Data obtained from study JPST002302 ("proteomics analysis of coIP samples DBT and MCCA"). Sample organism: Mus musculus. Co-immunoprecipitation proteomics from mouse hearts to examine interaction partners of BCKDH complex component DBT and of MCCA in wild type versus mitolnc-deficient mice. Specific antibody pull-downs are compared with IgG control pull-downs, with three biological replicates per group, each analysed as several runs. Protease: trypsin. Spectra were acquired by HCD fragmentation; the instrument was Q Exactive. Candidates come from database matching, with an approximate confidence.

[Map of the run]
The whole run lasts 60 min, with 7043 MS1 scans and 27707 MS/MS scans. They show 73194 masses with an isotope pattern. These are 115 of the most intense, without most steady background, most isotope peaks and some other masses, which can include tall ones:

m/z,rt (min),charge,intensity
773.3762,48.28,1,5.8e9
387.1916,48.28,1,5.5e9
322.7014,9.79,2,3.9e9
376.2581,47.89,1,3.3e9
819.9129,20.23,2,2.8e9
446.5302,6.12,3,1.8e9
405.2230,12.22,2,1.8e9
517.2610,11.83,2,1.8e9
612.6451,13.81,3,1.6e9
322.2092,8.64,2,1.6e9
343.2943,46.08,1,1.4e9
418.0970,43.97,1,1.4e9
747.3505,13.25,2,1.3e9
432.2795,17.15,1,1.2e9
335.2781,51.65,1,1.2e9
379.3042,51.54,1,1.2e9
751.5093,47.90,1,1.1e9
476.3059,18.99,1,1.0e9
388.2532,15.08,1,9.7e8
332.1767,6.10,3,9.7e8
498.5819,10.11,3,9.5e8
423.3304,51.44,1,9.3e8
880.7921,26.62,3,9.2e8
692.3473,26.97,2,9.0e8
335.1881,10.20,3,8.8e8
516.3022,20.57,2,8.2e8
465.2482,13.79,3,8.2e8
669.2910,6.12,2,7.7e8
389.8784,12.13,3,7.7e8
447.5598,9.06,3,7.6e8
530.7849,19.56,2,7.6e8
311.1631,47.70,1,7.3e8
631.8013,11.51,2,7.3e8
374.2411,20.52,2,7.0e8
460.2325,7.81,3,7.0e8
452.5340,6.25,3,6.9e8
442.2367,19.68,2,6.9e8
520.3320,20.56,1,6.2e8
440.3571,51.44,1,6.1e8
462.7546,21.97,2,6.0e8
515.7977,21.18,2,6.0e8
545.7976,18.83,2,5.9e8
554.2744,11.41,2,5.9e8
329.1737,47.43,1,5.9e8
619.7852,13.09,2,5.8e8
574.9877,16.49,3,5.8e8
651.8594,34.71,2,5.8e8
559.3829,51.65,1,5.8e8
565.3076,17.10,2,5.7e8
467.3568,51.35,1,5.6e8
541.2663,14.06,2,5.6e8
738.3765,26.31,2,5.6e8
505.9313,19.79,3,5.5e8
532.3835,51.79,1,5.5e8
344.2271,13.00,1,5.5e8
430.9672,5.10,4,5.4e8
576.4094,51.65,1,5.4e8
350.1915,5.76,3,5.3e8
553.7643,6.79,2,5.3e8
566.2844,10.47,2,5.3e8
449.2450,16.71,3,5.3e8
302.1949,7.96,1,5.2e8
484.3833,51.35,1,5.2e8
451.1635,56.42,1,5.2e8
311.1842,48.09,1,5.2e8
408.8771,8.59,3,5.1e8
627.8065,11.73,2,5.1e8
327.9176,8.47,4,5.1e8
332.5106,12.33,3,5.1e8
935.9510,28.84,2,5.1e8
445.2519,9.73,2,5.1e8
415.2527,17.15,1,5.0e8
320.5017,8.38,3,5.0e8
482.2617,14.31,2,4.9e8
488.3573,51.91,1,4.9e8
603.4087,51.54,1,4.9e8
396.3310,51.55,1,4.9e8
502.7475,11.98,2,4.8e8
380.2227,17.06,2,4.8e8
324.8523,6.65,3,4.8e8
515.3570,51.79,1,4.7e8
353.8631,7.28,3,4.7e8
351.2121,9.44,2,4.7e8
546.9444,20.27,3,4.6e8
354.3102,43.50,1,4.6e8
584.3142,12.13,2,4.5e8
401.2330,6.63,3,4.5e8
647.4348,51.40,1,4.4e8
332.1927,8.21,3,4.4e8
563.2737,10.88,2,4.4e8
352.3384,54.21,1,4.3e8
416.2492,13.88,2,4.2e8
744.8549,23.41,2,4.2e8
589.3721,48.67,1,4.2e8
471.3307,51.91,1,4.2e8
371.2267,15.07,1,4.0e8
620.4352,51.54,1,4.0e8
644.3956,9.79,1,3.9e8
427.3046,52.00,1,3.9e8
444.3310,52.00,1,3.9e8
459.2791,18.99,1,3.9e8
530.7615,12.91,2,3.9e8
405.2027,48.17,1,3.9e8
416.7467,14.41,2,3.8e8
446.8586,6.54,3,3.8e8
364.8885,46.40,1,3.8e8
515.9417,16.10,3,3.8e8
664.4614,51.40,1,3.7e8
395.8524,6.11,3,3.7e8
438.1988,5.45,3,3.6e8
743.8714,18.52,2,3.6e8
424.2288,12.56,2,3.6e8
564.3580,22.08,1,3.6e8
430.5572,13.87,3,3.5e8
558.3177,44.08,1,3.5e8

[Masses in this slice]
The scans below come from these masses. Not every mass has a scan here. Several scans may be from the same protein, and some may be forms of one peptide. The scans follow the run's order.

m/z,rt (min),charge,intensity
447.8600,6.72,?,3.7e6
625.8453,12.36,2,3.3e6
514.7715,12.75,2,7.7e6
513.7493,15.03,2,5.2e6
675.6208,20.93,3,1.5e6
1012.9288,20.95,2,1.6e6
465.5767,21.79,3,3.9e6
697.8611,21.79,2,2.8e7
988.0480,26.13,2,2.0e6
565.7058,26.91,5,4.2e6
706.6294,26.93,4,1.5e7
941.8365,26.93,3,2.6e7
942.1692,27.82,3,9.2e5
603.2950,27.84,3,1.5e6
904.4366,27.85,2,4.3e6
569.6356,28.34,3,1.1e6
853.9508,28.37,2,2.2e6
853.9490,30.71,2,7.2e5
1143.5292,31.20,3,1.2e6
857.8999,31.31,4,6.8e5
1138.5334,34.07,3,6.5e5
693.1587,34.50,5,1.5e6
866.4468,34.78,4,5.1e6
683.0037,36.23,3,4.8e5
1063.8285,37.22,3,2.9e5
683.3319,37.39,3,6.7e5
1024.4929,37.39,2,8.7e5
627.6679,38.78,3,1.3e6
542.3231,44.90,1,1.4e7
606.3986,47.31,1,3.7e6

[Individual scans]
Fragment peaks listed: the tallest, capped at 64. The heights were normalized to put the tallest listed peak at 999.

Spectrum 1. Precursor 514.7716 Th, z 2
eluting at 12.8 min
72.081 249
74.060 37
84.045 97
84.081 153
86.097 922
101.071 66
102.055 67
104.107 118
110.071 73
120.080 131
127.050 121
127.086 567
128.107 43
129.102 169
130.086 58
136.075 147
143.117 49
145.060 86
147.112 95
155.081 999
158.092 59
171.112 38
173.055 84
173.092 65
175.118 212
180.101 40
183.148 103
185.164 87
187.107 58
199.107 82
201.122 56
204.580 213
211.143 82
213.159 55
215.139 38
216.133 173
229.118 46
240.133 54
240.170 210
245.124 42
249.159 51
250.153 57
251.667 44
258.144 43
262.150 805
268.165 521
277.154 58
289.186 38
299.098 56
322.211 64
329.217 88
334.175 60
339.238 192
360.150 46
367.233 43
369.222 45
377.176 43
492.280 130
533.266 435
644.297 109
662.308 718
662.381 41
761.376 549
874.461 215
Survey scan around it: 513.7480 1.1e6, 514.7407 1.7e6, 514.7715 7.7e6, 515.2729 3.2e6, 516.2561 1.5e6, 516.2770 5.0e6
Peptide call: GPLVQ(deam)GVDSR, probability 0.99
Peak identities:
ion	m/z
immonium V	72.08
immonium L/I	86.10
a(2)	127.09
b(2)	155.08
y(1)-NH3	158.09
y(1)	175.12
PL-CO internal	183.15
LV-CO internal	185.16
VQ(deam)-CO internal	201.12
PL internal	211.14
LV internal	213.16
VQ(deam) internal	229.12
a(3)	240.17
y(2)-NH3	245.12
b(3)-H2O	250.15
y(2)	262.15
b(3)	268.17
a(4)	339.24
y(3)-NH3	360.15
b(4)	367.23
y(3)	377.18
y(5)	533.27
y(6)-H2O	644.30
y(6)	662.31
y(7)	761.38
y(8)	874.46

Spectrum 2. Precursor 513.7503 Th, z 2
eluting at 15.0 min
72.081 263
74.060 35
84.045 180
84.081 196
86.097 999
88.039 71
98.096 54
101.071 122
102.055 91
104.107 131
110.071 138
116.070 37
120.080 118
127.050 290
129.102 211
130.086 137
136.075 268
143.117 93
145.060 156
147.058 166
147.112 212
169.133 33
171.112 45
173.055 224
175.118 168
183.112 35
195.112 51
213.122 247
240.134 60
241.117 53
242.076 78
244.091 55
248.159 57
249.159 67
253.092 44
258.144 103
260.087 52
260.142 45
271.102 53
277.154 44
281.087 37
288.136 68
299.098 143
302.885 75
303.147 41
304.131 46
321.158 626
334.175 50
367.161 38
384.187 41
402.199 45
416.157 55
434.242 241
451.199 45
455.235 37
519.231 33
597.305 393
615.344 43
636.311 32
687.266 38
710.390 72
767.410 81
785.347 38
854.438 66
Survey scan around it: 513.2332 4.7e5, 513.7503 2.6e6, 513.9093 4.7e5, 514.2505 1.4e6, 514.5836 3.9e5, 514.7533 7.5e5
Peptide call: GDSGLYLC(pam)K, probability 0.90
Peak identities:
ion	m/z
immonium K-NH3	84.08
immonium L/I	86.10
immonium D	88.04
y(1)-H2O	129.10
y(1)-NH3	130.09
immonium Y	136.08
GL-CO internal	143.12
a(2)	145.06
y(1)	147.11
GL internal	171.11
b(2)	173.06
SGL-H2O internal	240.13
b(3)-H2O	242.08
LY-CO internal	249.16
SGL internal	258.14
b(3)	260.09
LC(pam)-CO internal	260.14
LY internal	277.15
LC(pam) internal	288.14
b(4)-H2O	299.10
y(2)-H2O	303.15
y(2)-NH3	304.13
y(2)	321.16
GLY internal	334.18
y(3)	434.24
YLC(pam) internal	451.20
y(4)	597.31
y(5)	710.39
y(6)	767.41
y(7)	854.44

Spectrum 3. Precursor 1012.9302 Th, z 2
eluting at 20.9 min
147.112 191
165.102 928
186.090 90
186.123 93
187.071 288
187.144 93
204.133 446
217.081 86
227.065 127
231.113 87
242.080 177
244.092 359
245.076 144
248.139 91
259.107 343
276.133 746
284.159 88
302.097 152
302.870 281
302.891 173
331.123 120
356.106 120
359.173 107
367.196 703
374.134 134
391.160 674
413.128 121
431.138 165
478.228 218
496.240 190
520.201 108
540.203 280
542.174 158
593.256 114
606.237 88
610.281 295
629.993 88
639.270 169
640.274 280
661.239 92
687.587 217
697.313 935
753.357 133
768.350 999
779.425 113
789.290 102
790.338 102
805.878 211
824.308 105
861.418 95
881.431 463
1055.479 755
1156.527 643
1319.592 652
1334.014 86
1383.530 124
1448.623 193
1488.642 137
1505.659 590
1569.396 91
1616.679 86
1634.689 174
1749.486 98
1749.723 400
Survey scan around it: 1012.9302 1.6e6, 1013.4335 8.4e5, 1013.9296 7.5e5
Peptide call: FQDEGEYTC(pam)LASNEYGK, probability 0.90
Peak identities:
ion	m/z
y(1)	147.11
y(2)-H2O	186.12
EG internal	187.07
y(2)	204.13
DE-CO internal	217.08
DE-H2O internal	227.07
QD internal	244.09
DE internal	245.08
a(2)	248.14
b(2)-NH3	259.11
b(2)	276.13
DEG internal	302.10
SNE internal	331.12
C(pam)LA internal	359.17
y(3)	367.20
b(3)-NH3	374.13
b(3)	391.16
DEGE internal	431.14
y(4)-H2O	478.23
y(4)	496.24
b(4)	520.20
y(5)-NH3	593.26
y(5)	610.28
y(6)	697.31
y(7)	768.35
y(8)	881.43
y(9)	1055.48
y(10)	1156.53
y(11)	1319.59
y(12)	1448.62
y(13)	1505.66
y(14)-H2O	1616.68
y(14)	1634.69
y(15)	1749.72

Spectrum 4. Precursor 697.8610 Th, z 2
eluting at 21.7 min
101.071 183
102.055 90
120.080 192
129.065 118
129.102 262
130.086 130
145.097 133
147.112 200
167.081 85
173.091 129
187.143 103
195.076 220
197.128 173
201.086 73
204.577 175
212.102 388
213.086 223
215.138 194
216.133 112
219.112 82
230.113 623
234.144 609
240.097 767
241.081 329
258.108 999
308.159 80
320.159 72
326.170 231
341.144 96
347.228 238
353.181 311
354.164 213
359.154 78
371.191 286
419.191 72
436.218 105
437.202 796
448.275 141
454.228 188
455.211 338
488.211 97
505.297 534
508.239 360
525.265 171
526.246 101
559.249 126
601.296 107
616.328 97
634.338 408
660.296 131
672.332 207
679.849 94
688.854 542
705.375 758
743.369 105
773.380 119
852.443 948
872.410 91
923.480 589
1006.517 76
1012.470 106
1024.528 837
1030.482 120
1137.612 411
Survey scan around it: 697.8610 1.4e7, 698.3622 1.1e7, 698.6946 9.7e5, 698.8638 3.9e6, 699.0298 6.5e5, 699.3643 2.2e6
Peptide call: QEITAFAEGTISK, probability 0.99
Peak identities:
ion	m/z
a(1)	101.07
immonium E	102.06
immonium F	120.08
y(1)-H2O	129.10
y(1)-NH3	130.09
TA-CO internal	145.10
y(1)	147.11
TA internal	173.09
IT-CO internal	187.14
IT-H2O internal	197.13
AE internal	201.09
IT internal	215.14
y(2)-H2O	216.13
AF internal	219.11
a(2)	230.11
y(2)	234.14
b(2)-H2O	240.10
b(2)-NH3	241.08
b(2)	258.11
TAF internal	320.16
y(3)	347.23
b(3)-H2O	353.18
b(3)-NH3	354.16
AEGT internal	359.15
b(3)	371.19
AFAE internal	419.19
y(4)	448.28
b(4)-H2O	454.23
b(4)-NH3	455.21
y(5)	505.30
b(5)-H2O	525.27
b(5)-NH3	526.25
y(6)-H2O	616.33
y(6)	634.34
b(6)-H2O	672.33
p-H2O^2	688.85
y(7)	705.38
b(7)-H2O	743.37
y(8)	852.44
b(8)-H2O	872.41
y(9)	923.48
y(10)-H2O	1006.52
y(10)	1024.53
b(10)-H2O	1030.48
y(11)	1137.61

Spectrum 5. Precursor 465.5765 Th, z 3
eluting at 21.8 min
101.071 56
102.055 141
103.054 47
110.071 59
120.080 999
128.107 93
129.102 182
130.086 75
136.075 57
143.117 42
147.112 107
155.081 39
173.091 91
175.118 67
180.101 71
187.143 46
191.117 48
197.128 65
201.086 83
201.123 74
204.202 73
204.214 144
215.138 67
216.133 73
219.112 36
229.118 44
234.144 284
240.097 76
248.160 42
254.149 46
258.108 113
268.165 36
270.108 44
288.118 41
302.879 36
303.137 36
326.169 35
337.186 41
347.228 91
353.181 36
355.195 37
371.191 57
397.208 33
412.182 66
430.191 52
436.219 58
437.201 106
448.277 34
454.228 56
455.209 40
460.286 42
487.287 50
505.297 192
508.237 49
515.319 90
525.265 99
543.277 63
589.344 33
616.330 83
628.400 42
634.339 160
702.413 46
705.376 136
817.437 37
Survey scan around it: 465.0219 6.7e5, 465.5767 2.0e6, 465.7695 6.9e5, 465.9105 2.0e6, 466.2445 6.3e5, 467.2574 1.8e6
Same neutral mass as scan 4, in a different charge state and at about the same time. The peaks in common include that scan's b(3), y(1), y(2), y(3), y(4), y(5), y(6) and y(7).
Peptide call: QEITAFAEGTISK, probability 0.99
Peak identities:
ion	m/z
a(1)	101.07
immonium E	102.06
immonium F	120.08
y(1)-H2O	129.10
y(1)-NH3	130.09
y(1)	147.11
TA-H2O internal	155.08
TA internal	173.09
IT-CO internal	187.14
AF-CO internal	191.12
IT-H2O internal	197.13
AE internal	201.09
IS internal	201.12
IT internal	215.14
y(2)-H2O	216.13
AF internal	219.11
y(2)	234.14
b(2)-H2O	240.10
b(2)	258.11
EGT-H2O internal	270.11
EGT internal	288.12
y(3)	347.23
b(3)-H2O	353.18
b(3)	371.19
y(4)	448.28
b(4)-H2O	454.23
b(4)-NH3	455.21
y(5)-H2O	487.29
y(5)	505.30
b(5)-H2O	525.27
b(5)	543.28
y(6)-H2O	616.33
y(6)	634.34
y(7)	705.38

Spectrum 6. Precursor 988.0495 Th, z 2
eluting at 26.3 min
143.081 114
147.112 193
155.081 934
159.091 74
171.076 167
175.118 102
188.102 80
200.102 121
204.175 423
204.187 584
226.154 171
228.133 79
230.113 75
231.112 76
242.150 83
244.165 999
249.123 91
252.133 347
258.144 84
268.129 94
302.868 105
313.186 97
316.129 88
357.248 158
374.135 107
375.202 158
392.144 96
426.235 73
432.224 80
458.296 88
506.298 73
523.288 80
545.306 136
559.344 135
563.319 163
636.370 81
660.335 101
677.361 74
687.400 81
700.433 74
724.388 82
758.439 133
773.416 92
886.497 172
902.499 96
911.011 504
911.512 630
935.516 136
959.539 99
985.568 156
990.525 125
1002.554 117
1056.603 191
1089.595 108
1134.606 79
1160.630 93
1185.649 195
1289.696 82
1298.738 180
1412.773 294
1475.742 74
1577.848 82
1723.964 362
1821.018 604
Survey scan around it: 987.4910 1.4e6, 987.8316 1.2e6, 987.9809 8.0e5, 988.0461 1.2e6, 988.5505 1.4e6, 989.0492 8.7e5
Peptide call: GPPPTLNLQ(deam)AVQAQTTLPK, probability 0.99
Peak identities:
ion	m/z
y(1)	147.11
b(2)	155.08
QA internal	200.10
y(2)-H2O	226.15
LN internal	228.13
QT internal	230.11
y(2)	244.17
b(3)	252.13
y(3)	357.25
PTLN internal	426.24
b(5)-H2O	432.22
y(4)	458.30
PPPTL internal	506.30
PPTLN internal	523.29
b(6)-H2O	545.31
y(5)	559.34
b(6)	563.32
PPTLNL internal	636.37
b(7)-NH3	660.34
b(7)	677.36
y(6)	687.40
y(7)	758.44
b(8)-NH3	773.42
y(8)	886.50
y(17)-NH3^2	902.50
y(17)^2	911.01
y(17)^2 M+1	911.51
y(18)^2	959.54
y(9)	985.57
b(10)	990.53
y(10)	1056.60
b(11)	1089.60
y(11)	1185.65
y(12)	1298.74
y(13)	1412.77
y(16)	1723.96
y(17)	1821.02

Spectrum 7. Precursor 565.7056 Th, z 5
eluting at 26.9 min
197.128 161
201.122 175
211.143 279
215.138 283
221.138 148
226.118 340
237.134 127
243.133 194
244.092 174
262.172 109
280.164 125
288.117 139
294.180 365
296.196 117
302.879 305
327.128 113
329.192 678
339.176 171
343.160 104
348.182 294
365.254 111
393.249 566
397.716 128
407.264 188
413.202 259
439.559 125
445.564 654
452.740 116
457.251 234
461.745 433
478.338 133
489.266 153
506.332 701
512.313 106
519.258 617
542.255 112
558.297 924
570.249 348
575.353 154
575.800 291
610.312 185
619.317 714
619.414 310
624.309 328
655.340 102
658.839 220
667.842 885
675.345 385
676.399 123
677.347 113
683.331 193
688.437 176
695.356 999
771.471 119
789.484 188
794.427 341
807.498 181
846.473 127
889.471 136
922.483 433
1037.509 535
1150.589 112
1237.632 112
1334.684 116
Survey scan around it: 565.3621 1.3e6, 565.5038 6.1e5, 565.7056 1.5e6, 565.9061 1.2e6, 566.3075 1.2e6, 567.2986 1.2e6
Peptide call: LPPVVLSTPQGTGELPSIDGAVHTQPGR as its M+1 isotope, probability 0.98
Peak identities:
ion	m/z
PV internal	197.13
LS internal	201.12
b(2)	211.14
EL-CO internal	215.14
PQ internal	226.12
VH internal	237.13
EL internal	243.13
DGA internal	244.09
TGE internal	288.12
PPV internal	294.18
PVV internal	296.20
y(3)	329.19
y(6)-H2O^2	339.18
DGAV internal	343.16
y(6)^2	348.18
PPVV internal	393.25
y(7)^2	397.72
b(4)	407.26
PSID internal	413.20
y(13)^3	445.56
y(9)-H2O^2	452.74
y(4)	457.25
y(9)^2	461.75
a(5)	478.34
b(5)	506.33
y(10)^2	519.26
y(5)	558.30
PQGTGE internal	570.25
y(11)^2	575.80
y(12)-H2O^2	610.31
y(12)^2	619.32
b(6)	619.41
y(13)-H2O^2	658.84
y(13)^2	667.84
y(6)-H2O	677.35
b(7)-H2O	688.44
y(6)	695.36
b(8)-H2O	789.48
y(7)	794.43
b(8)	807.50
y(9)	922.48
y(10)	1037.51
y(11)	1150.59
y(12)	1237.63
y(13)	1334.68

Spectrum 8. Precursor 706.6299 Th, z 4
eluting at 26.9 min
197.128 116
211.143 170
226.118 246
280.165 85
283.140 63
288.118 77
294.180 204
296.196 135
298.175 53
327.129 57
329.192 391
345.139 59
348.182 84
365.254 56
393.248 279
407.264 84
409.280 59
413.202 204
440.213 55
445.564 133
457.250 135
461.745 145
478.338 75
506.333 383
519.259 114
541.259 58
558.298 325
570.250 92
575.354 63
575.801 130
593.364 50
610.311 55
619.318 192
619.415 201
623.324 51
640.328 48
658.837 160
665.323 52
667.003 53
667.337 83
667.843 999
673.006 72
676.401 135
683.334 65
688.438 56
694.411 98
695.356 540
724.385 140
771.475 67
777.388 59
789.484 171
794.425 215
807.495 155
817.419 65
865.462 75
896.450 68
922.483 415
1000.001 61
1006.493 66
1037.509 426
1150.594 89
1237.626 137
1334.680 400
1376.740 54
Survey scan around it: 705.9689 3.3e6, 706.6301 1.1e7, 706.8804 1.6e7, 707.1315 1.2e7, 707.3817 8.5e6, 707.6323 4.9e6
Peptide call: LPPVVLSTPQGTGELPSIDGAVHTQPGR, probability 0.99
Peak identities:
ion	m/z
PV internal	197.13
b(2)	211.14
PQ internal	226.12
LPS-H2O internal	280.17
PQG internal	283.14
TGE internal	288.12
PPV internal	294.18
PVV internal	296.20
LPS internal	298.18
y(3)	329.19
GTGE internal	345.14
y(6)^2	348.18
PPVV internal	393.25
b(4)	407.26
PVVL internal	409.28
PSID internal	413.20
y(13)^3	445.56
y(4)	457.25
y(9)^2	461.75
a(5)	478.34
b(5)	506.33
y(10)^2	519.26
PSIDGA internal	541.26
y(5)	558.30
PQGTGE internal	570.25
y(11)^2	575.80
PPVVLS internal	593.36
y(12)-H2O^2	610.31
y(12)^2	619.32
b(6)	619.42
y(13)-H2O^2	658.84
y(13)^2	667.84
y(20)^3	673.01
b(7)-H2O	688.44
y(6)	695.36
y(14)^2	724.39
b(8)-H2O	789.48
y(7)	794.43
b(8)	807.50
y(16)^2	817.42
y(8)	865.46
y(18)^2	896.45
y(9)	922.48
y(20)-H2O^2	1000.00
y(10)	1037.51
y(11)	1150.59
y(12)	1237.63
y(13)	1334.68
b(14)	1376.74

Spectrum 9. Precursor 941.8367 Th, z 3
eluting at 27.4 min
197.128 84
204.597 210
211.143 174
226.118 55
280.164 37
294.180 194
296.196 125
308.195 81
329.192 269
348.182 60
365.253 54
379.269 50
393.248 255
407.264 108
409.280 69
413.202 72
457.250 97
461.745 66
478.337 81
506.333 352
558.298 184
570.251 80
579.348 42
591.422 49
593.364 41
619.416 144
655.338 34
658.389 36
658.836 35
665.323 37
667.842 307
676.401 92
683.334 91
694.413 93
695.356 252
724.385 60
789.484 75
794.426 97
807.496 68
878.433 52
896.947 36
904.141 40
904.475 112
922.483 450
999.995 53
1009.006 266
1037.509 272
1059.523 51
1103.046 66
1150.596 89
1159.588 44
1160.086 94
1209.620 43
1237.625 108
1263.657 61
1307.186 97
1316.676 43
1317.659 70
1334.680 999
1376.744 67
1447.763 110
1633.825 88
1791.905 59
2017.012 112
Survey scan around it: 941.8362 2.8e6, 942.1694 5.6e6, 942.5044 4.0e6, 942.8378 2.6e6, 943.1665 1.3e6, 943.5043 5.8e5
The same neutral mass as scan 8, in a different charge state. Recurring here: that scan's y(9), y(9)^2, y(10), y(11), y(12), y(13), y(13)^2 and y(14)^2.
Peptide call: LPPVVLSTPQGTGELPSIDGAVHTQPGR, probability 0.99
Peak identities:
ion	m/z
PV internal	197.13
b(2)	211.14
PQ internal	226.12
PPV internal	294.18
PVV internal	296.20
b(3)	308.20
y(3)	329.19
y(6)^2	348.18
a(4)	379.27
PPVV internal	393.25
b(4)	407.26
PVVL internal	409.28
PSID internal	413.20
y(4)	457.25
y(9)^2	461.75
a(5)	478.34
b(5)	506.33
y(5)	558.30
PQGTGE internal	570.25
a(6)	591.42
PPVVLS internal	593.36
b(6)	619.42
y(13)-H2O^2	658.84
y(13)^2	667.84
y(6)	695.36
y(14)^2	724.39
b(8)-H2O	789.48
y(7)	794.43
b(8)	807.50
y(27)^3	904.14
y(9)-H2O	904.48
y(9)	922.48
y(20)-H2O^2	1000.00
y(20)^2	1009.01
y(10)	1037.51
y(21)^2	1059.52
y(22)^2	1103.05
y(11)	1150.60
y(23)^2	1159.59
y(23)^2 M+1	1160.09
y(12)	1237.63
y(26)^2	1307.19
y(13)-H2O	1316.68
y(13)-NH3	1317.66
y(13)	1334.68
b(14)	1376.74
y(14)	1447.76
y(16)	1633.83
y(18)	1791.91
y(20)	2017.01

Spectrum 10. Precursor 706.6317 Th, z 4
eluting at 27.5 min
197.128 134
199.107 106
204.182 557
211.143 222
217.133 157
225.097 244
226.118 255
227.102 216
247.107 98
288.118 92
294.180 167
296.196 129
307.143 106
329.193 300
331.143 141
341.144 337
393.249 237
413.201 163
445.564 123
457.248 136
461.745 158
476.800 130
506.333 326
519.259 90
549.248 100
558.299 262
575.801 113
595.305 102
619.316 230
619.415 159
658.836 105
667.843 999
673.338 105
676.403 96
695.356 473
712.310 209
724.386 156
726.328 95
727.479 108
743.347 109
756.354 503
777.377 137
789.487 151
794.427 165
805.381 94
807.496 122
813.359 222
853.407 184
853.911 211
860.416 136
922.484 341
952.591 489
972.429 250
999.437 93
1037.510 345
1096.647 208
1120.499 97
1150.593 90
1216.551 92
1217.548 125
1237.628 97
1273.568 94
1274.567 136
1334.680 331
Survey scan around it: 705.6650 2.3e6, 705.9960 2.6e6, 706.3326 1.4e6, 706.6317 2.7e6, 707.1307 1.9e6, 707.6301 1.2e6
The same precursor as scan 8. Shared peaks include that scan's y(11), y(11)^2, y(12), y(12)^2, y(13), y(13)^2, y(13)^3 and y(14)^2.
Peptide call: LPPVVLSTPQGTGELPSIDGAVHTQPGR, probability 0.99
Peak identities:
ion	m/z
PV internal	197.13
TP internal	199.11
b(2)	211.14
PQ internal	226.12
TGE internal	288.12
PPV internal	294.18
PVV internal	296.20
y(3)	329.19
PPVV internal	393.25
PSID internal	413.20
y(13)^3	445.56
y(4)	457.25
y(9)^2	461.75
b(5)	506.33
y(10)^2	519.26
y(5)	558.30
y(11)^2	575.80
y(12)^2	619.32
b(6)	619.42
y(13)-H2O^2	658.84
y(13)^2	667.84
y(6)	695.36
y(14)^2	724.39
b(8)-H2O	789.49
y(7)	794.43
b(8)	807.50
y(9)	922.48
y(10)	1037.51
y(11)	1150.59
y(12)	1237.63
y(13)	1334.68
Probably co-isolated: VC(cam)AVNAAGVGPFSEPSDFYK (3+), giving b(3) 331.14, b(8) 743.35, y(6) 756.35, y(8) 972.43, y(10) 1216.55, y(11) 1273.57

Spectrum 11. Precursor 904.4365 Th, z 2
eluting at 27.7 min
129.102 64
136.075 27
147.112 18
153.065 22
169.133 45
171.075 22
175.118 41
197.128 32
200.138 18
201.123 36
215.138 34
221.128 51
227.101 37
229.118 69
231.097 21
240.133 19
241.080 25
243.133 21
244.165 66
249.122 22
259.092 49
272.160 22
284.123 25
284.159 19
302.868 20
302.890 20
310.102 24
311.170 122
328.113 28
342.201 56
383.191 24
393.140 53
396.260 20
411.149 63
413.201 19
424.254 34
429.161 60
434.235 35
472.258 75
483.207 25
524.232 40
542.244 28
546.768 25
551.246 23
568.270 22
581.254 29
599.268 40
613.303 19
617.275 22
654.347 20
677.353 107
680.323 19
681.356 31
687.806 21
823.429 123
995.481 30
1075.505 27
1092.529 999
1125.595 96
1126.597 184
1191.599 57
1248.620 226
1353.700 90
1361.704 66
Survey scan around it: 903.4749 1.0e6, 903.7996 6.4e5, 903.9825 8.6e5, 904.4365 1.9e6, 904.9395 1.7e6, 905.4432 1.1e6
Peptide call: EESTLGVPGDFLETSAR, probability 0.99
Peak identities:
ion	m/z
VP-CO internal	169.13
y(1)	175.12
VP internal	197.13
TL internal	215.14
a(2)	231.10
b(2)-H2O	241.08
LE internal	243.13
b(2)	259.09
TLG internal	272.16
GVPG internal	311.17
b(3)-H2O	328.11
b(4)-H2O	429.16
y(4)	434.24
b(5)-H2O	542.24
y(10)^2	546.77
b(6)-H2O	599.27
b(6)	617.28
y(13)^2	681.36
y(7)	823.43
y(9)	995.48
y(10)-NH3	1075.51
y(10)	1092.53
y(11)	1191.60
y(12)	1248.62
y(13)	1361.70

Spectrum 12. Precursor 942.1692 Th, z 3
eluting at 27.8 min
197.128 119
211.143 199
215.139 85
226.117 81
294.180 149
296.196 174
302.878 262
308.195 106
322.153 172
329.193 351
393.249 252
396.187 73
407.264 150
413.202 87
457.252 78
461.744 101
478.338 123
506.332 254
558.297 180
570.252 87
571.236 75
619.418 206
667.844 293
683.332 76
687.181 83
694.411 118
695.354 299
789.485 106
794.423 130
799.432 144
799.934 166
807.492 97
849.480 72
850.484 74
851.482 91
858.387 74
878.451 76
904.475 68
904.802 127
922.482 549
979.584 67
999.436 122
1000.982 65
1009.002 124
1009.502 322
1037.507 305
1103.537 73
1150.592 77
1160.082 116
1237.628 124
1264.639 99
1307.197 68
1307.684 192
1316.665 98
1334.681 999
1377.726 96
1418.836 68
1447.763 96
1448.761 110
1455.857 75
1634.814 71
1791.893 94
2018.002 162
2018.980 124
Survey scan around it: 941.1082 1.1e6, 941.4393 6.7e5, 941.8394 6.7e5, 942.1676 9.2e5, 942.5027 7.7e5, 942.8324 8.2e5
Against scan 10, the neutral mass is about 0.99 Da heavier. The peaks in common include scan 10's y(7), y(9), y(9)^2, y(10), y(11), y(12), y(13) and y(13)^2.
Peptide call: LPPVVLSTPQ(deam)GTGELPSIDGAVHTQPGR, probability 0.90
Peak identities:
ion	m/z
PV internal	197.13
b(2)	211.14
QP internal	226.12
PPV internal	294.18
PVV internal	296.20
b(3)	308.20
y(3)	329.19
PPVV internal	393.25
b(4)	407.26
PSID internal	413.20
y(4)	457.25
y(9)^2	461.74
a(5)	478.34
b(5)	506.33
y(5)	558.30
PQ(deam)GTGE internal	571.24
b(6)	619.42
y(13)^2	667.84
y(6)	695.35
b(8)-H2O	789.49
y(7)	794.42
b(8)	807.49
y(9)-H2O	904.48
y(9)	922.48
y(20)-NH3^2	1000.98
y(20)^2	1009.50
y(10)	1037.51
y(22)^2	1103.54
y(11)	1150.59
y(23)^2	1160.08
y(12)	1237.63
y(26)^2	1307.68
y(13)-H2O	1316.67
y(13)	1334.68
b(14)	1377.73
y(14)	1447.76
y(14) M+1	1448.76
y(18)	1791.89
y(20)	2018.00

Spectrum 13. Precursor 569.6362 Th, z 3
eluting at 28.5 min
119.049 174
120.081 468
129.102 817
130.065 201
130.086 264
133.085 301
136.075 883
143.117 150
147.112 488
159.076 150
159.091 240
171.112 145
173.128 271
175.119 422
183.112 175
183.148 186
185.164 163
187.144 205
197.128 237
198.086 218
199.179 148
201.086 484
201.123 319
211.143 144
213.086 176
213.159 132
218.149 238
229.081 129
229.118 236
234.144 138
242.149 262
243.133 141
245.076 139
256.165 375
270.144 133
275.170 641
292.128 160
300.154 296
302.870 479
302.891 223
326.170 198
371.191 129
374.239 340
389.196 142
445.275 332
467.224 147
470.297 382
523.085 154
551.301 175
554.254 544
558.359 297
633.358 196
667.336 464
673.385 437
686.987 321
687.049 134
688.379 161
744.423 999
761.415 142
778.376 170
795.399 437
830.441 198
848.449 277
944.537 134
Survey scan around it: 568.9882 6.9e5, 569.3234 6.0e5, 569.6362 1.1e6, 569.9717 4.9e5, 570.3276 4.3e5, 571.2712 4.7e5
Peptide call: AALIAEETLQLSYER, probability 0.90
Peak identities:
ion	m/z
immonium Y	136.08
y(1)	175.12
b(3)	256.17
y(6)-H2O^2	389.20
y(3)	467.22
y(4)	554.25
y(5)	667.34
y(6)-NH3	778.38
y(6)	795.40
Probably co-isolated: KLEVYQSIADLAVGAK (3+), giving y(1) 147.11, y(2) 218.15, y(3) 275.17, y(4) 374.24, y(5) 445.28, b(4) 470.30, y(6) 558.36, b(5) 633.36, y(7) 673.39, y(8) 744.42, b(6) 761.42, b(7) 848.45, y(10) 944.54

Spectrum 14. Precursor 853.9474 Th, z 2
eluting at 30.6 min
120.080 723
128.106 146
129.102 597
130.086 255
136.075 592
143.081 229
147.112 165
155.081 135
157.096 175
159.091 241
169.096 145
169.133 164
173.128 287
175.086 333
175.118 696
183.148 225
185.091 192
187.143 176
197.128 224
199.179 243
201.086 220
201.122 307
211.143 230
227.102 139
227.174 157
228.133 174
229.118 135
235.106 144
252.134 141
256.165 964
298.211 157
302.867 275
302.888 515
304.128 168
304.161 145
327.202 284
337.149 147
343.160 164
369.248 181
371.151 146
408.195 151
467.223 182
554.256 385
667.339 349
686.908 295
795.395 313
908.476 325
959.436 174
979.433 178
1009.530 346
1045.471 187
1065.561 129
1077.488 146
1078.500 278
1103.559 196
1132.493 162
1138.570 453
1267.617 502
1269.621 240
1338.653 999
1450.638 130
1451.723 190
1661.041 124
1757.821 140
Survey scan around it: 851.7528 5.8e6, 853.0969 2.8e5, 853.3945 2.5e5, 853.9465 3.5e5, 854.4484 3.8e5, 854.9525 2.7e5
The same neutral mass as scan 13, at another charge, but 2 min later. Recurring here: that scan's b(3), y(1), y(3), y(4), y(5) and y(6).
Peptide call: AALIAEETLQLSYER, probability 0.99
Peak identities:
ion	m/z
immonium Y	136.08
b(2)	143.08
y(1)	175.12
b(3)	256.17
ALI internal	298.21
y(2)	304.16
b(4)	369.25
y(3)	467.22
y(4)	554.26
y(5)	667.34
y(6)	795.40
y(7)	908.48
y(8)	1009.53
y(9)	1138.57
y(10)	1267.62
y(11)	1338.65
y(12)	1451.72

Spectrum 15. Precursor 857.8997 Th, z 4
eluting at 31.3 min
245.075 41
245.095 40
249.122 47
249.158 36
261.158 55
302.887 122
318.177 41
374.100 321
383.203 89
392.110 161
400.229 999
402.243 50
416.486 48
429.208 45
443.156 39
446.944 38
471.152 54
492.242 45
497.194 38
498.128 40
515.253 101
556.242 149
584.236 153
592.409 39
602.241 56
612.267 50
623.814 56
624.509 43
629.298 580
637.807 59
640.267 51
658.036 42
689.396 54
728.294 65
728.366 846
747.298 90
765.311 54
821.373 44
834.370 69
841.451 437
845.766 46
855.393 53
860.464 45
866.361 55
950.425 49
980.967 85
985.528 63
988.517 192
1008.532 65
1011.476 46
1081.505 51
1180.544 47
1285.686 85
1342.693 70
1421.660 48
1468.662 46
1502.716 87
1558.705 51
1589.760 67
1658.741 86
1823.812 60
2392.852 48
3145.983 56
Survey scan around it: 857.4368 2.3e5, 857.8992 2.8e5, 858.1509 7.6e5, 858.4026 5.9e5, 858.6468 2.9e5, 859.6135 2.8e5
Peptide call: EDM(ox)PLYTSVC(cam)YTIIHSPDGSGTFIVNDPQR, probability 0.90
Peak identities:
ion	m/z
b(2)	245.08
M(ox)P internal	245.10
y(4)-H2O^2	249.12
FI internal	261.16
b(3)-H2O	374.10
y(3)-NH3	383.20
b(3)	392.11
y(3)	400.23
b(4)-H2O	471.15
y(4)	515.25
b(5)-H2O	584.24
b(5)	602.24
y(5)-NH3	612.27
y(5)	629.30
y(6)	728.37
b(6)-H2O	747.30
b(6)	765.31
y(7)	841.45
y(16)-NH3^2	855.39
b(7)	866.36
y(8)	988.52
y(21)-NH3^2	1180.54
y(14)	1502.72
y(15)	1589.76

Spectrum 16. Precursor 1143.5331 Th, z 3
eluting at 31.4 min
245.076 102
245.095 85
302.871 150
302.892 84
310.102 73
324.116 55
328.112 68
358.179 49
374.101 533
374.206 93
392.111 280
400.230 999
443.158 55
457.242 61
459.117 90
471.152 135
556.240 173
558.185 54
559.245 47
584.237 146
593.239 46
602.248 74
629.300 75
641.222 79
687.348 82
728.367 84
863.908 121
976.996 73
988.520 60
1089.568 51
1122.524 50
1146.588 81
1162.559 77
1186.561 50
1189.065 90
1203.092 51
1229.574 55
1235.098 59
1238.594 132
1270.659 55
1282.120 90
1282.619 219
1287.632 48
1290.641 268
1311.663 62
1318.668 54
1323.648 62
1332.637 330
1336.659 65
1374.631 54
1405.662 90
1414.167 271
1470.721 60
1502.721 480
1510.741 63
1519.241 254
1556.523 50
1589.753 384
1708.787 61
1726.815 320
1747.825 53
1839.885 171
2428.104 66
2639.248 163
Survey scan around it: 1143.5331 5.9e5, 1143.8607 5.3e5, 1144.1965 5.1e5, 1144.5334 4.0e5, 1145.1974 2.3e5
Same neutral mass as scan 15, at another charge and at about the same time. The peaks in common include scan 15's b(3), b(5), y(3), y(5), y(6), y(8), y(14) and y(15).
Peptide call: EDM(ox)PLYTSVC(cam)YTIIHSPDGSGTFIVNDPQR, probability 0.99
Peak identities:
ion	m/z
b(2)	245.08
M(ox)P internal	245.10
b(3)-CH4SO	328.11
M(ox)PL internal	358.18
b(3)-H2O	374.10
PLY internal	374.21
b(3)	392.11
y(3)	400.23
b(4)-H2O	471.15
b(5)-H2O	584.24
b(5)	602.25
y(5)	629.30
y(6)	728.37
y(16)^2	863.91
y(18)^2	977.00
y(8)	988.52
y(9)	1089.57
y(10)	1146.59
y(21)^2	1189.07
y(22)^2	1238.59
y(23)^2	1282.12
y(23)^2 M+1	1282.62
y(12)	1290.64
y(24)^2	1332.64
y(13)	1405.66
y(25)^2	1414.17
y(26)^2	1470.72
y(14)	1502.72
y(27)^2	1519.24
y(15)	1589.75
y(16)-H2O	1708.79
y(16)	1726.82
y(17)	1839.89

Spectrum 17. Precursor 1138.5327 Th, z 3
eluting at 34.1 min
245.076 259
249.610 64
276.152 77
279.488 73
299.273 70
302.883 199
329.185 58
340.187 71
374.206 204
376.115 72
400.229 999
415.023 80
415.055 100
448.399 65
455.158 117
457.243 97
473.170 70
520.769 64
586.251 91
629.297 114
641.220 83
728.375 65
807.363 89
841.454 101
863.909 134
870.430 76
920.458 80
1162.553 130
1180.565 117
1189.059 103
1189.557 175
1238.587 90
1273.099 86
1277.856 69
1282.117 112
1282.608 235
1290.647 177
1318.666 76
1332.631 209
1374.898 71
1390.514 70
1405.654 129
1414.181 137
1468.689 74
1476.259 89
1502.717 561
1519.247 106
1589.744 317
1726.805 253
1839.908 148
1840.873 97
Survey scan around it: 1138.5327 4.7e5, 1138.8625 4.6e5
Peptide call: EDMPLYTSVC(cam)YTIIHSPDGSGTFIVNDPQR as its M+1 isotope, probability 0.99
Peak identities:
ion	m/z
b(2)	245.08
PLY internal	374.21
b(3)	376.12
y(3)	400.23
b(4)-H2O	455.16
b(4)	473.17
b(5)	586.25
y(5)	629.30
y(6)	728.38
y(7)	841.45
y(16)^2	863.91
y(17)^2	920.46
y(21)-NH3^2	1180.57
y(21)^2	1189.06
y(21)^2 M+1	1189.56
y(22)^2	1238.59
y(23)-H2O^2	1273.10
y(23)^2	1282.12
y(23)^2 M+1	1282.61
y(12)	1290.65
y(24)^2	1332.63
y(13)	1405.65
y(25)^2	1414.18
y(14)	1502.72
y(27)^2	1519.25
y(15)	1589.74
y(16)	1726.81
y(17)	1839.91

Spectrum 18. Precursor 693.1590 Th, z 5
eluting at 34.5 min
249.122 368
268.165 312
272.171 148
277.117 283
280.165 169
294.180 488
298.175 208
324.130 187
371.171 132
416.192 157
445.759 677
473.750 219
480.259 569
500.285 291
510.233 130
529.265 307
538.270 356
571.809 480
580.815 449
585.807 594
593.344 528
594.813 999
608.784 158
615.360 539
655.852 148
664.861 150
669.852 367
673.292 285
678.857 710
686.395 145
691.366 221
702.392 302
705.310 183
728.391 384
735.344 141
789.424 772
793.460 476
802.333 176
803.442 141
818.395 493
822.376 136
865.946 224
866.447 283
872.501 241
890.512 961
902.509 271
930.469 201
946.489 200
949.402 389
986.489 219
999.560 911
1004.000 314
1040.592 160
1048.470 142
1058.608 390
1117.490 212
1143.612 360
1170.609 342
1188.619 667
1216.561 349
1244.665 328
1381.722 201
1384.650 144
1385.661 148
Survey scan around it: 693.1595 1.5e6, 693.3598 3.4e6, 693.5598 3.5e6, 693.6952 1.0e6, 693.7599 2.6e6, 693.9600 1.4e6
Peptide call: ELKPVHC(cam)GPGIPAVFEYSVHGEPAPTVLWFK, probability 0.99
Peak identities:
ion	m/z
FE-CO internal	249.12
PGI internal	268.17
FE internal	277.12
PTV-H2O internal	280.17
y(2)	294.18
PTV internal	298.18
HGE internal	324.13
y(7)^2	445.76
y(3)	480.26
TVLW internal	500.29
b(10)-H2O^2	529.27
b(10)^2	538.27
b(11)-H2O^2	585.81
y(4)	593.34
b(11)^2	594.81
b(13)-H2O^2	669.85
b(13)^2	678.86
b(6)-H2O	686.40
y(12)^2	691.37
b(14)^2	728.39
y(6)	793.46
y(15)^2	865.95
b(16)^2	866.45
y(7)-H2O	872.50
y(7)	890.51
y(16)^2	930.47
y(17)^2	1004.00
y(9)-H2O	1040.59
y(9)	1058.61
b(11)-H2O	1170.61
b(11)	1188.62
y(11)	1244.67
y(12)	1381.72

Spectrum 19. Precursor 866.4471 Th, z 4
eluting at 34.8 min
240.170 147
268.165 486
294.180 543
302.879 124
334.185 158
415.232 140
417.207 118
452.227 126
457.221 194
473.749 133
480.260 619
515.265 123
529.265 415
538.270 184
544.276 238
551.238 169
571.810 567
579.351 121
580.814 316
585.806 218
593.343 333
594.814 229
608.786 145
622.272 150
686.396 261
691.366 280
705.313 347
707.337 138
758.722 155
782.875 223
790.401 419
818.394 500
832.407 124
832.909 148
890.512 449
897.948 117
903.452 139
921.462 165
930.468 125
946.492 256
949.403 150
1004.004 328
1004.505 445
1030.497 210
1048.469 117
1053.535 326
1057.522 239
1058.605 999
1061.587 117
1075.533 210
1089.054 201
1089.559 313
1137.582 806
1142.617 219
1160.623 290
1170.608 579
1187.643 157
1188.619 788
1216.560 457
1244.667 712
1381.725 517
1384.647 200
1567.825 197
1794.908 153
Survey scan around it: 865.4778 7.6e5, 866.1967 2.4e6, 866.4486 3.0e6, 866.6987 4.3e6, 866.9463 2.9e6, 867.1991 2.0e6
Peptide call: ELKPVHC(cam)GPGIPAVFEYSVHGEPAPTVLWFK as its M+1 isotope, probability 0.99
Peak identities:
ion	m/z
PGI internal	268.17
y(2)	294.18
PVH internal	334.19
PAVF internal	415.23
b(8)-H2O^2	452.23
y(3)	480.26
b(10)-H2O^2	529.27
b(10)^2	538.27
PAVFE internal	544.28
PVHC(cam)G internal	551.24
PAPTVL internal	579.35
b(11)-H2O^2	585.81
y(4)	593.34
b(11)^2	594.81
b(6)-H2O	686.40
y(12)^2	691.37
PAVFEY internal	707.34
y(20)^3	758.72
y(7)	890.51
b(8)-H2O	903.45
b(8)	921.46
y(16)^2	930.47
y(17)^2	1004.00
y(17)^2 M+1	1004.51
y(18)^2	1053.54
b(10)-H2O	1057.52
y(9)	1058.61
b(10)	1075.53
y(19)^2	1089.05
y(19)^2 M+1	1089.56
y(20)^2	1137.58
a(11)	1160.62
b(11)-H2O	1170.61
y(10)	1187.64
b(11)	1188.62
y(11)	1244.67
y(12)	1381.73
y(14)	1567.83

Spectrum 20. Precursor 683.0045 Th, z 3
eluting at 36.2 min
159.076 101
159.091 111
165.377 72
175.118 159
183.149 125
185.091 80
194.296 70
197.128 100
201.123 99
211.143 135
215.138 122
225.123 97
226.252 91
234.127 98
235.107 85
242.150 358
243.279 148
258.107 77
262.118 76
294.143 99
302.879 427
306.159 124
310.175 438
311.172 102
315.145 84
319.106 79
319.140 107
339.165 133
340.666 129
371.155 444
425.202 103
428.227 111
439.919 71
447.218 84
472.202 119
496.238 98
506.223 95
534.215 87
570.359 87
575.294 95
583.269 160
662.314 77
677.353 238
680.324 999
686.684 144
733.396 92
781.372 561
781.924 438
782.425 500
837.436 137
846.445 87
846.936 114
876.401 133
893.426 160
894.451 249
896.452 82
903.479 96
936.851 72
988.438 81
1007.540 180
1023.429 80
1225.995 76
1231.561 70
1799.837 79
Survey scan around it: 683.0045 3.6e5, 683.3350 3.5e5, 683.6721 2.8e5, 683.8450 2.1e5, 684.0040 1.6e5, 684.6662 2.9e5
Peptide call: IQWFFNGM(ox)LLTPSADYK, probability 0.99
Peak identities:
ion	m/z
SA internal	159.08
immonium W	159.09
PS internal	185.09
LT-H2O internal	197.13
LT internal	215.14
b(2)-NH3	225.12
b(2)	242.15
FN internal	262.12
y(2)	310.18
QW internal	315.15
NGM(ox) internal	319.11
FNG internal	319.14
y(6)^2	340.67
PSAD internal	371.16
y(3)	425.20
b(3)	428.23
y(4)	496.24
PSADY internal	534.22
b(4)	575.29
y(5)	583.27
y(6)-H2O	662.31
y(6)	680.32
y(7)	781.37
b(7)-NH3	876.40
b(7)	893.43
y(8)	894.45
y(9)	1007.54
b(8)-NH3	1023.43

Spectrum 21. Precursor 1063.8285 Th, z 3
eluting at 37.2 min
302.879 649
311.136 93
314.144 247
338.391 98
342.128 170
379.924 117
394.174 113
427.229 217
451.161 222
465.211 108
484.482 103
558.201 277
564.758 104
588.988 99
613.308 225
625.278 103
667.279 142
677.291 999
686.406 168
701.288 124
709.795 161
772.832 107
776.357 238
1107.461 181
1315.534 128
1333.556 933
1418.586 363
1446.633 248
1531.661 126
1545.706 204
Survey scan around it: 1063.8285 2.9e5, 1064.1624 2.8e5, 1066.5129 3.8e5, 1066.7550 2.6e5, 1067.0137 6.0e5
Peptide call: AQNLWGESTC(cam)AAELLVLPEDTDVPDASC(cam)K, probability 0.90
Peak identities:
ion	m/z
b(3)	314.14
PED internal	342.13
y(3)	394.17
b(4)	427.23
y(4)	465.21
PEDTD internal	558.20
b(5)	613.31
y(12)^2	667.28
y(6)	677.29
y(7)	776.36
y(10)	1107.46
y(12)-H2O	1315.53
y(12)	1333.56
b(13)	1418.59
y(13)	1446.63
y(14)	1545.71

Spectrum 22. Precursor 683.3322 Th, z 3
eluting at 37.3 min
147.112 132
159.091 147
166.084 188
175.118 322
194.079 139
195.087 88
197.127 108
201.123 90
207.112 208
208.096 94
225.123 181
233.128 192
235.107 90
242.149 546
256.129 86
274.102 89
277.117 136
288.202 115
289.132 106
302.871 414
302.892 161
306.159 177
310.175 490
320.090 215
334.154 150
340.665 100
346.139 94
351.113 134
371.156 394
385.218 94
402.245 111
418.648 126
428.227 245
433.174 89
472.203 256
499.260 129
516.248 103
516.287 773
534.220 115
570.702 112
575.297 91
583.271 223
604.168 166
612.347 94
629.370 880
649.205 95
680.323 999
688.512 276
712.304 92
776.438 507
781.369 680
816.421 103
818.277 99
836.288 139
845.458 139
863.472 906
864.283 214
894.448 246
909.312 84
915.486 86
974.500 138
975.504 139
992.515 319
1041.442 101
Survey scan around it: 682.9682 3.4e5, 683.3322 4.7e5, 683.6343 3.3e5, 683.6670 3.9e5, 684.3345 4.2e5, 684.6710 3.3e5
Relative to scan 20, the neutral mass is about 0.98 Da heavier. The peaks in common include that scan's b(3), b(4), y(2), y(5), y(6), y(6)^2, y(7) and y(8).
Peptide call: IQWFFN(deam)GM(ox)LLTPSADYK, probability 0.90
Peak identities:
ion	m/z
y(1)	147.11
immonium W	159.09
b(2)-NH3	225.12
b(2)	242.15
PSA internal	256.13
SAD internal	274.10
y(2)	310.18
N(deam)GM(ox) internal	320.09
y(6)^2	340.67
PSAD internal	371.16
b(3)	428.23
N(deam)GM(ox)L internal	433.17
PSADY internal	534.22
b(4)	575.30
y(5)	583.27
y(6)	680.32
y(7)	781.37
y(8)	894.45
b(8)	1041.44

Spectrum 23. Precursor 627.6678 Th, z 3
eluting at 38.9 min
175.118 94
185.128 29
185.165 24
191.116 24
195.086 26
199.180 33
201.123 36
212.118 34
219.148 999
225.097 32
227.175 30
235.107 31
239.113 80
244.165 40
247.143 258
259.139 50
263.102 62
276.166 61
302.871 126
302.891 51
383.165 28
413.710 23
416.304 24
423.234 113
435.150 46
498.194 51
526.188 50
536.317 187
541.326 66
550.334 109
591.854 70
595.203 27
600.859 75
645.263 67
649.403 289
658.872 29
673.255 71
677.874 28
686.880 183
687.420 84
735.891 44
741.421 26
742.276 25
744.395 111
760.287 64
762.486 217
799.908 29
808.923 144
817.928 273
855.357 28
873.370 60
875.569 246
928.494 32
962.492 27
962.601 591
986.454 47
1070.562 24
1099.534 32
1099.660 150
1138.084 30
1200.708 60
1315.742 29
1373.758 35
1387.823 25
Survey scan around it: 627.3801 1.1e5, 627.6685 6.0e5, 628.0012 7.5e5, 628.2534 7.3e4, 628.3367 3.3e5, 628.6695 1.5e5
Peptide call: FVFDGDTHSLIILFTR, probability 0.99
Peak identities:
ion	m/z
y(1)	175.12
LI-CO internal	199.18
SL internal	201.12
y(3)^2	212.12
a(2)	219.15
HS internal	225.10
LI internal	227.18
FD-CO internal	235.11
TH internal	239.11
b(2)	247.14
y(2)-NH3	259.14
FD internal	263.10
y(2)	276.17
y(3)	423.23
FDGD internal	435.15
y(4)	536.32
y(9)-H2O^2	541.33
y(9)^2	550.33
y(10)-H2O^2	591.85
y(10)^2	600.86
y(5)	649.40
y(12)-H2O^2	677.87
y(12)^2	686.88
y(13)^2	744.40
y(6)	762.49
y(14)-H2O^2	808.92
y(14)^2	817.93
y(7)	875.57
y(8)	962.60
y(9)	1099.66
y(10)	1200.71
y(11)	1315.74

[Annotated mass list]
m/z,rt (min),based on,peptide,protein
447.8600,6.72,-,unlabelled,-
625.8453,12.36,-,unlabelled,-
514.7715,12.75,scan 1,GPLVQ(deam)GVDSR,Ttn
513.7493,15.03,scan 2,GDSGLYLC(pam)K,Ttn
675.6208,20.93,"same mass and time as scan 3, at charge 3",FQDEGEYTC(pam)LASNEYGK,Ttn
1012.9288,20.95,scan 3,FQDEGEYTC(pam)LASNEYGK,Ttn
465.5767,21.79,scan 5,QEITAFAEGTISK,Ttn
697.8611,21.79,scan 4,QEITAFAEGTISK,Ttn
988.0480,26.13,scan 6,GPPPTLNLQ(deam)AVQAQTTLPK,Ttn
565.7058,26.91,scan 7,LPPVVLSTPQGTGELPSIDGAVHTQPGR as its M+1 isotope,Ttn
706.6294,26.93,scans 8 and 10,LPPVVLSTPQGTGELPSIDGAVHTQPGR,Ttn
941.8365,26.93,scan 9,LPPVVLSTPQGTGELPSIDGAVHTQPGR,Ttn
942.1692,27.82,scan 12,LPPVVLSTPQ(deam)GTGELPSIDGAVHTQPGR,Ttn
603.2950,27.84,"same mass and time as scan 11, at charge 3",EESTLGVPGDFLETSAR,Ttn
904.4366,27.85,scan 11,EESTLGVPGDFLETSAR,Ttn
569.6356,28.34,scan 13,AALIAEETLQLSYER,Ttn
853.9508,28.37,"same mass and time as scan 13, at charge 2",AALIAEETLQLSYER,Ttn
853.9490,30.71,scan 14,AALIAEETLQLSYER,Ttn
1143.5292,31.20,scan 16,EDM(ox)PLYTSVC(cam)YTIIHSPDGSGTFIVNDPQR,Ttn
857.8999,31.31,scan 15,EDM(ox)PLYTSVC(cam)YTIIHSPDGSGTFIVNDPQR,Ttn
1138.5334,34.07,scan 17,EDMPLYTSVC(cam)YTIIHSPDGSGTFIVNDPQR as its M+1 isotope,Ttn
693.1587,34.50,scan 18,ELKPVHC(cam)GPGIPAVFEYSVHGEPAPTVLWFK,Ttn
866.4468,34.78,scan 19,ELKPVHC(cam)GPGIPAVFEYSVHGEPAPTVLWFK as its M+1 isotope,Ttn
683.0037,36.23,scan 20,IQWFFNGM(ox)LLTPSADYK,Ttn
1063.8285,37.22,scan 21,AQNLWGESTC(cam)AAELLVLPEDTDVPDASC(cam)K,Ttn
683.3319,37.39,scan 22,IQWFFN(deam)GM(ox)LLTPSADYK,Ttn
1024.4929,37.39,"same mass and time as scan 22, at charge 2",IQWFFN(deam)GM(ox)LLTPSADYK,Ttn
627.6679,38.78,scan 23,FVFDGDTHSLIILFTR,Ttn
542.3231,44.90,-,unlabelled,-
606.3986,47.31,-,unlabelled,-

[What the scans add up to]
- Scans 1, 2, 3, 4, 5, 6, 7, 8, 9, 10, 11, 12, 13, 14, 15, 16, 17, 18, 19, 20, 21, 22 and 23: 13 peptides of Titin (Ttn, A2ASS6). These scans cover residues 3540-3589, 3630-3783 and 3801-3847 of its 35213 residues.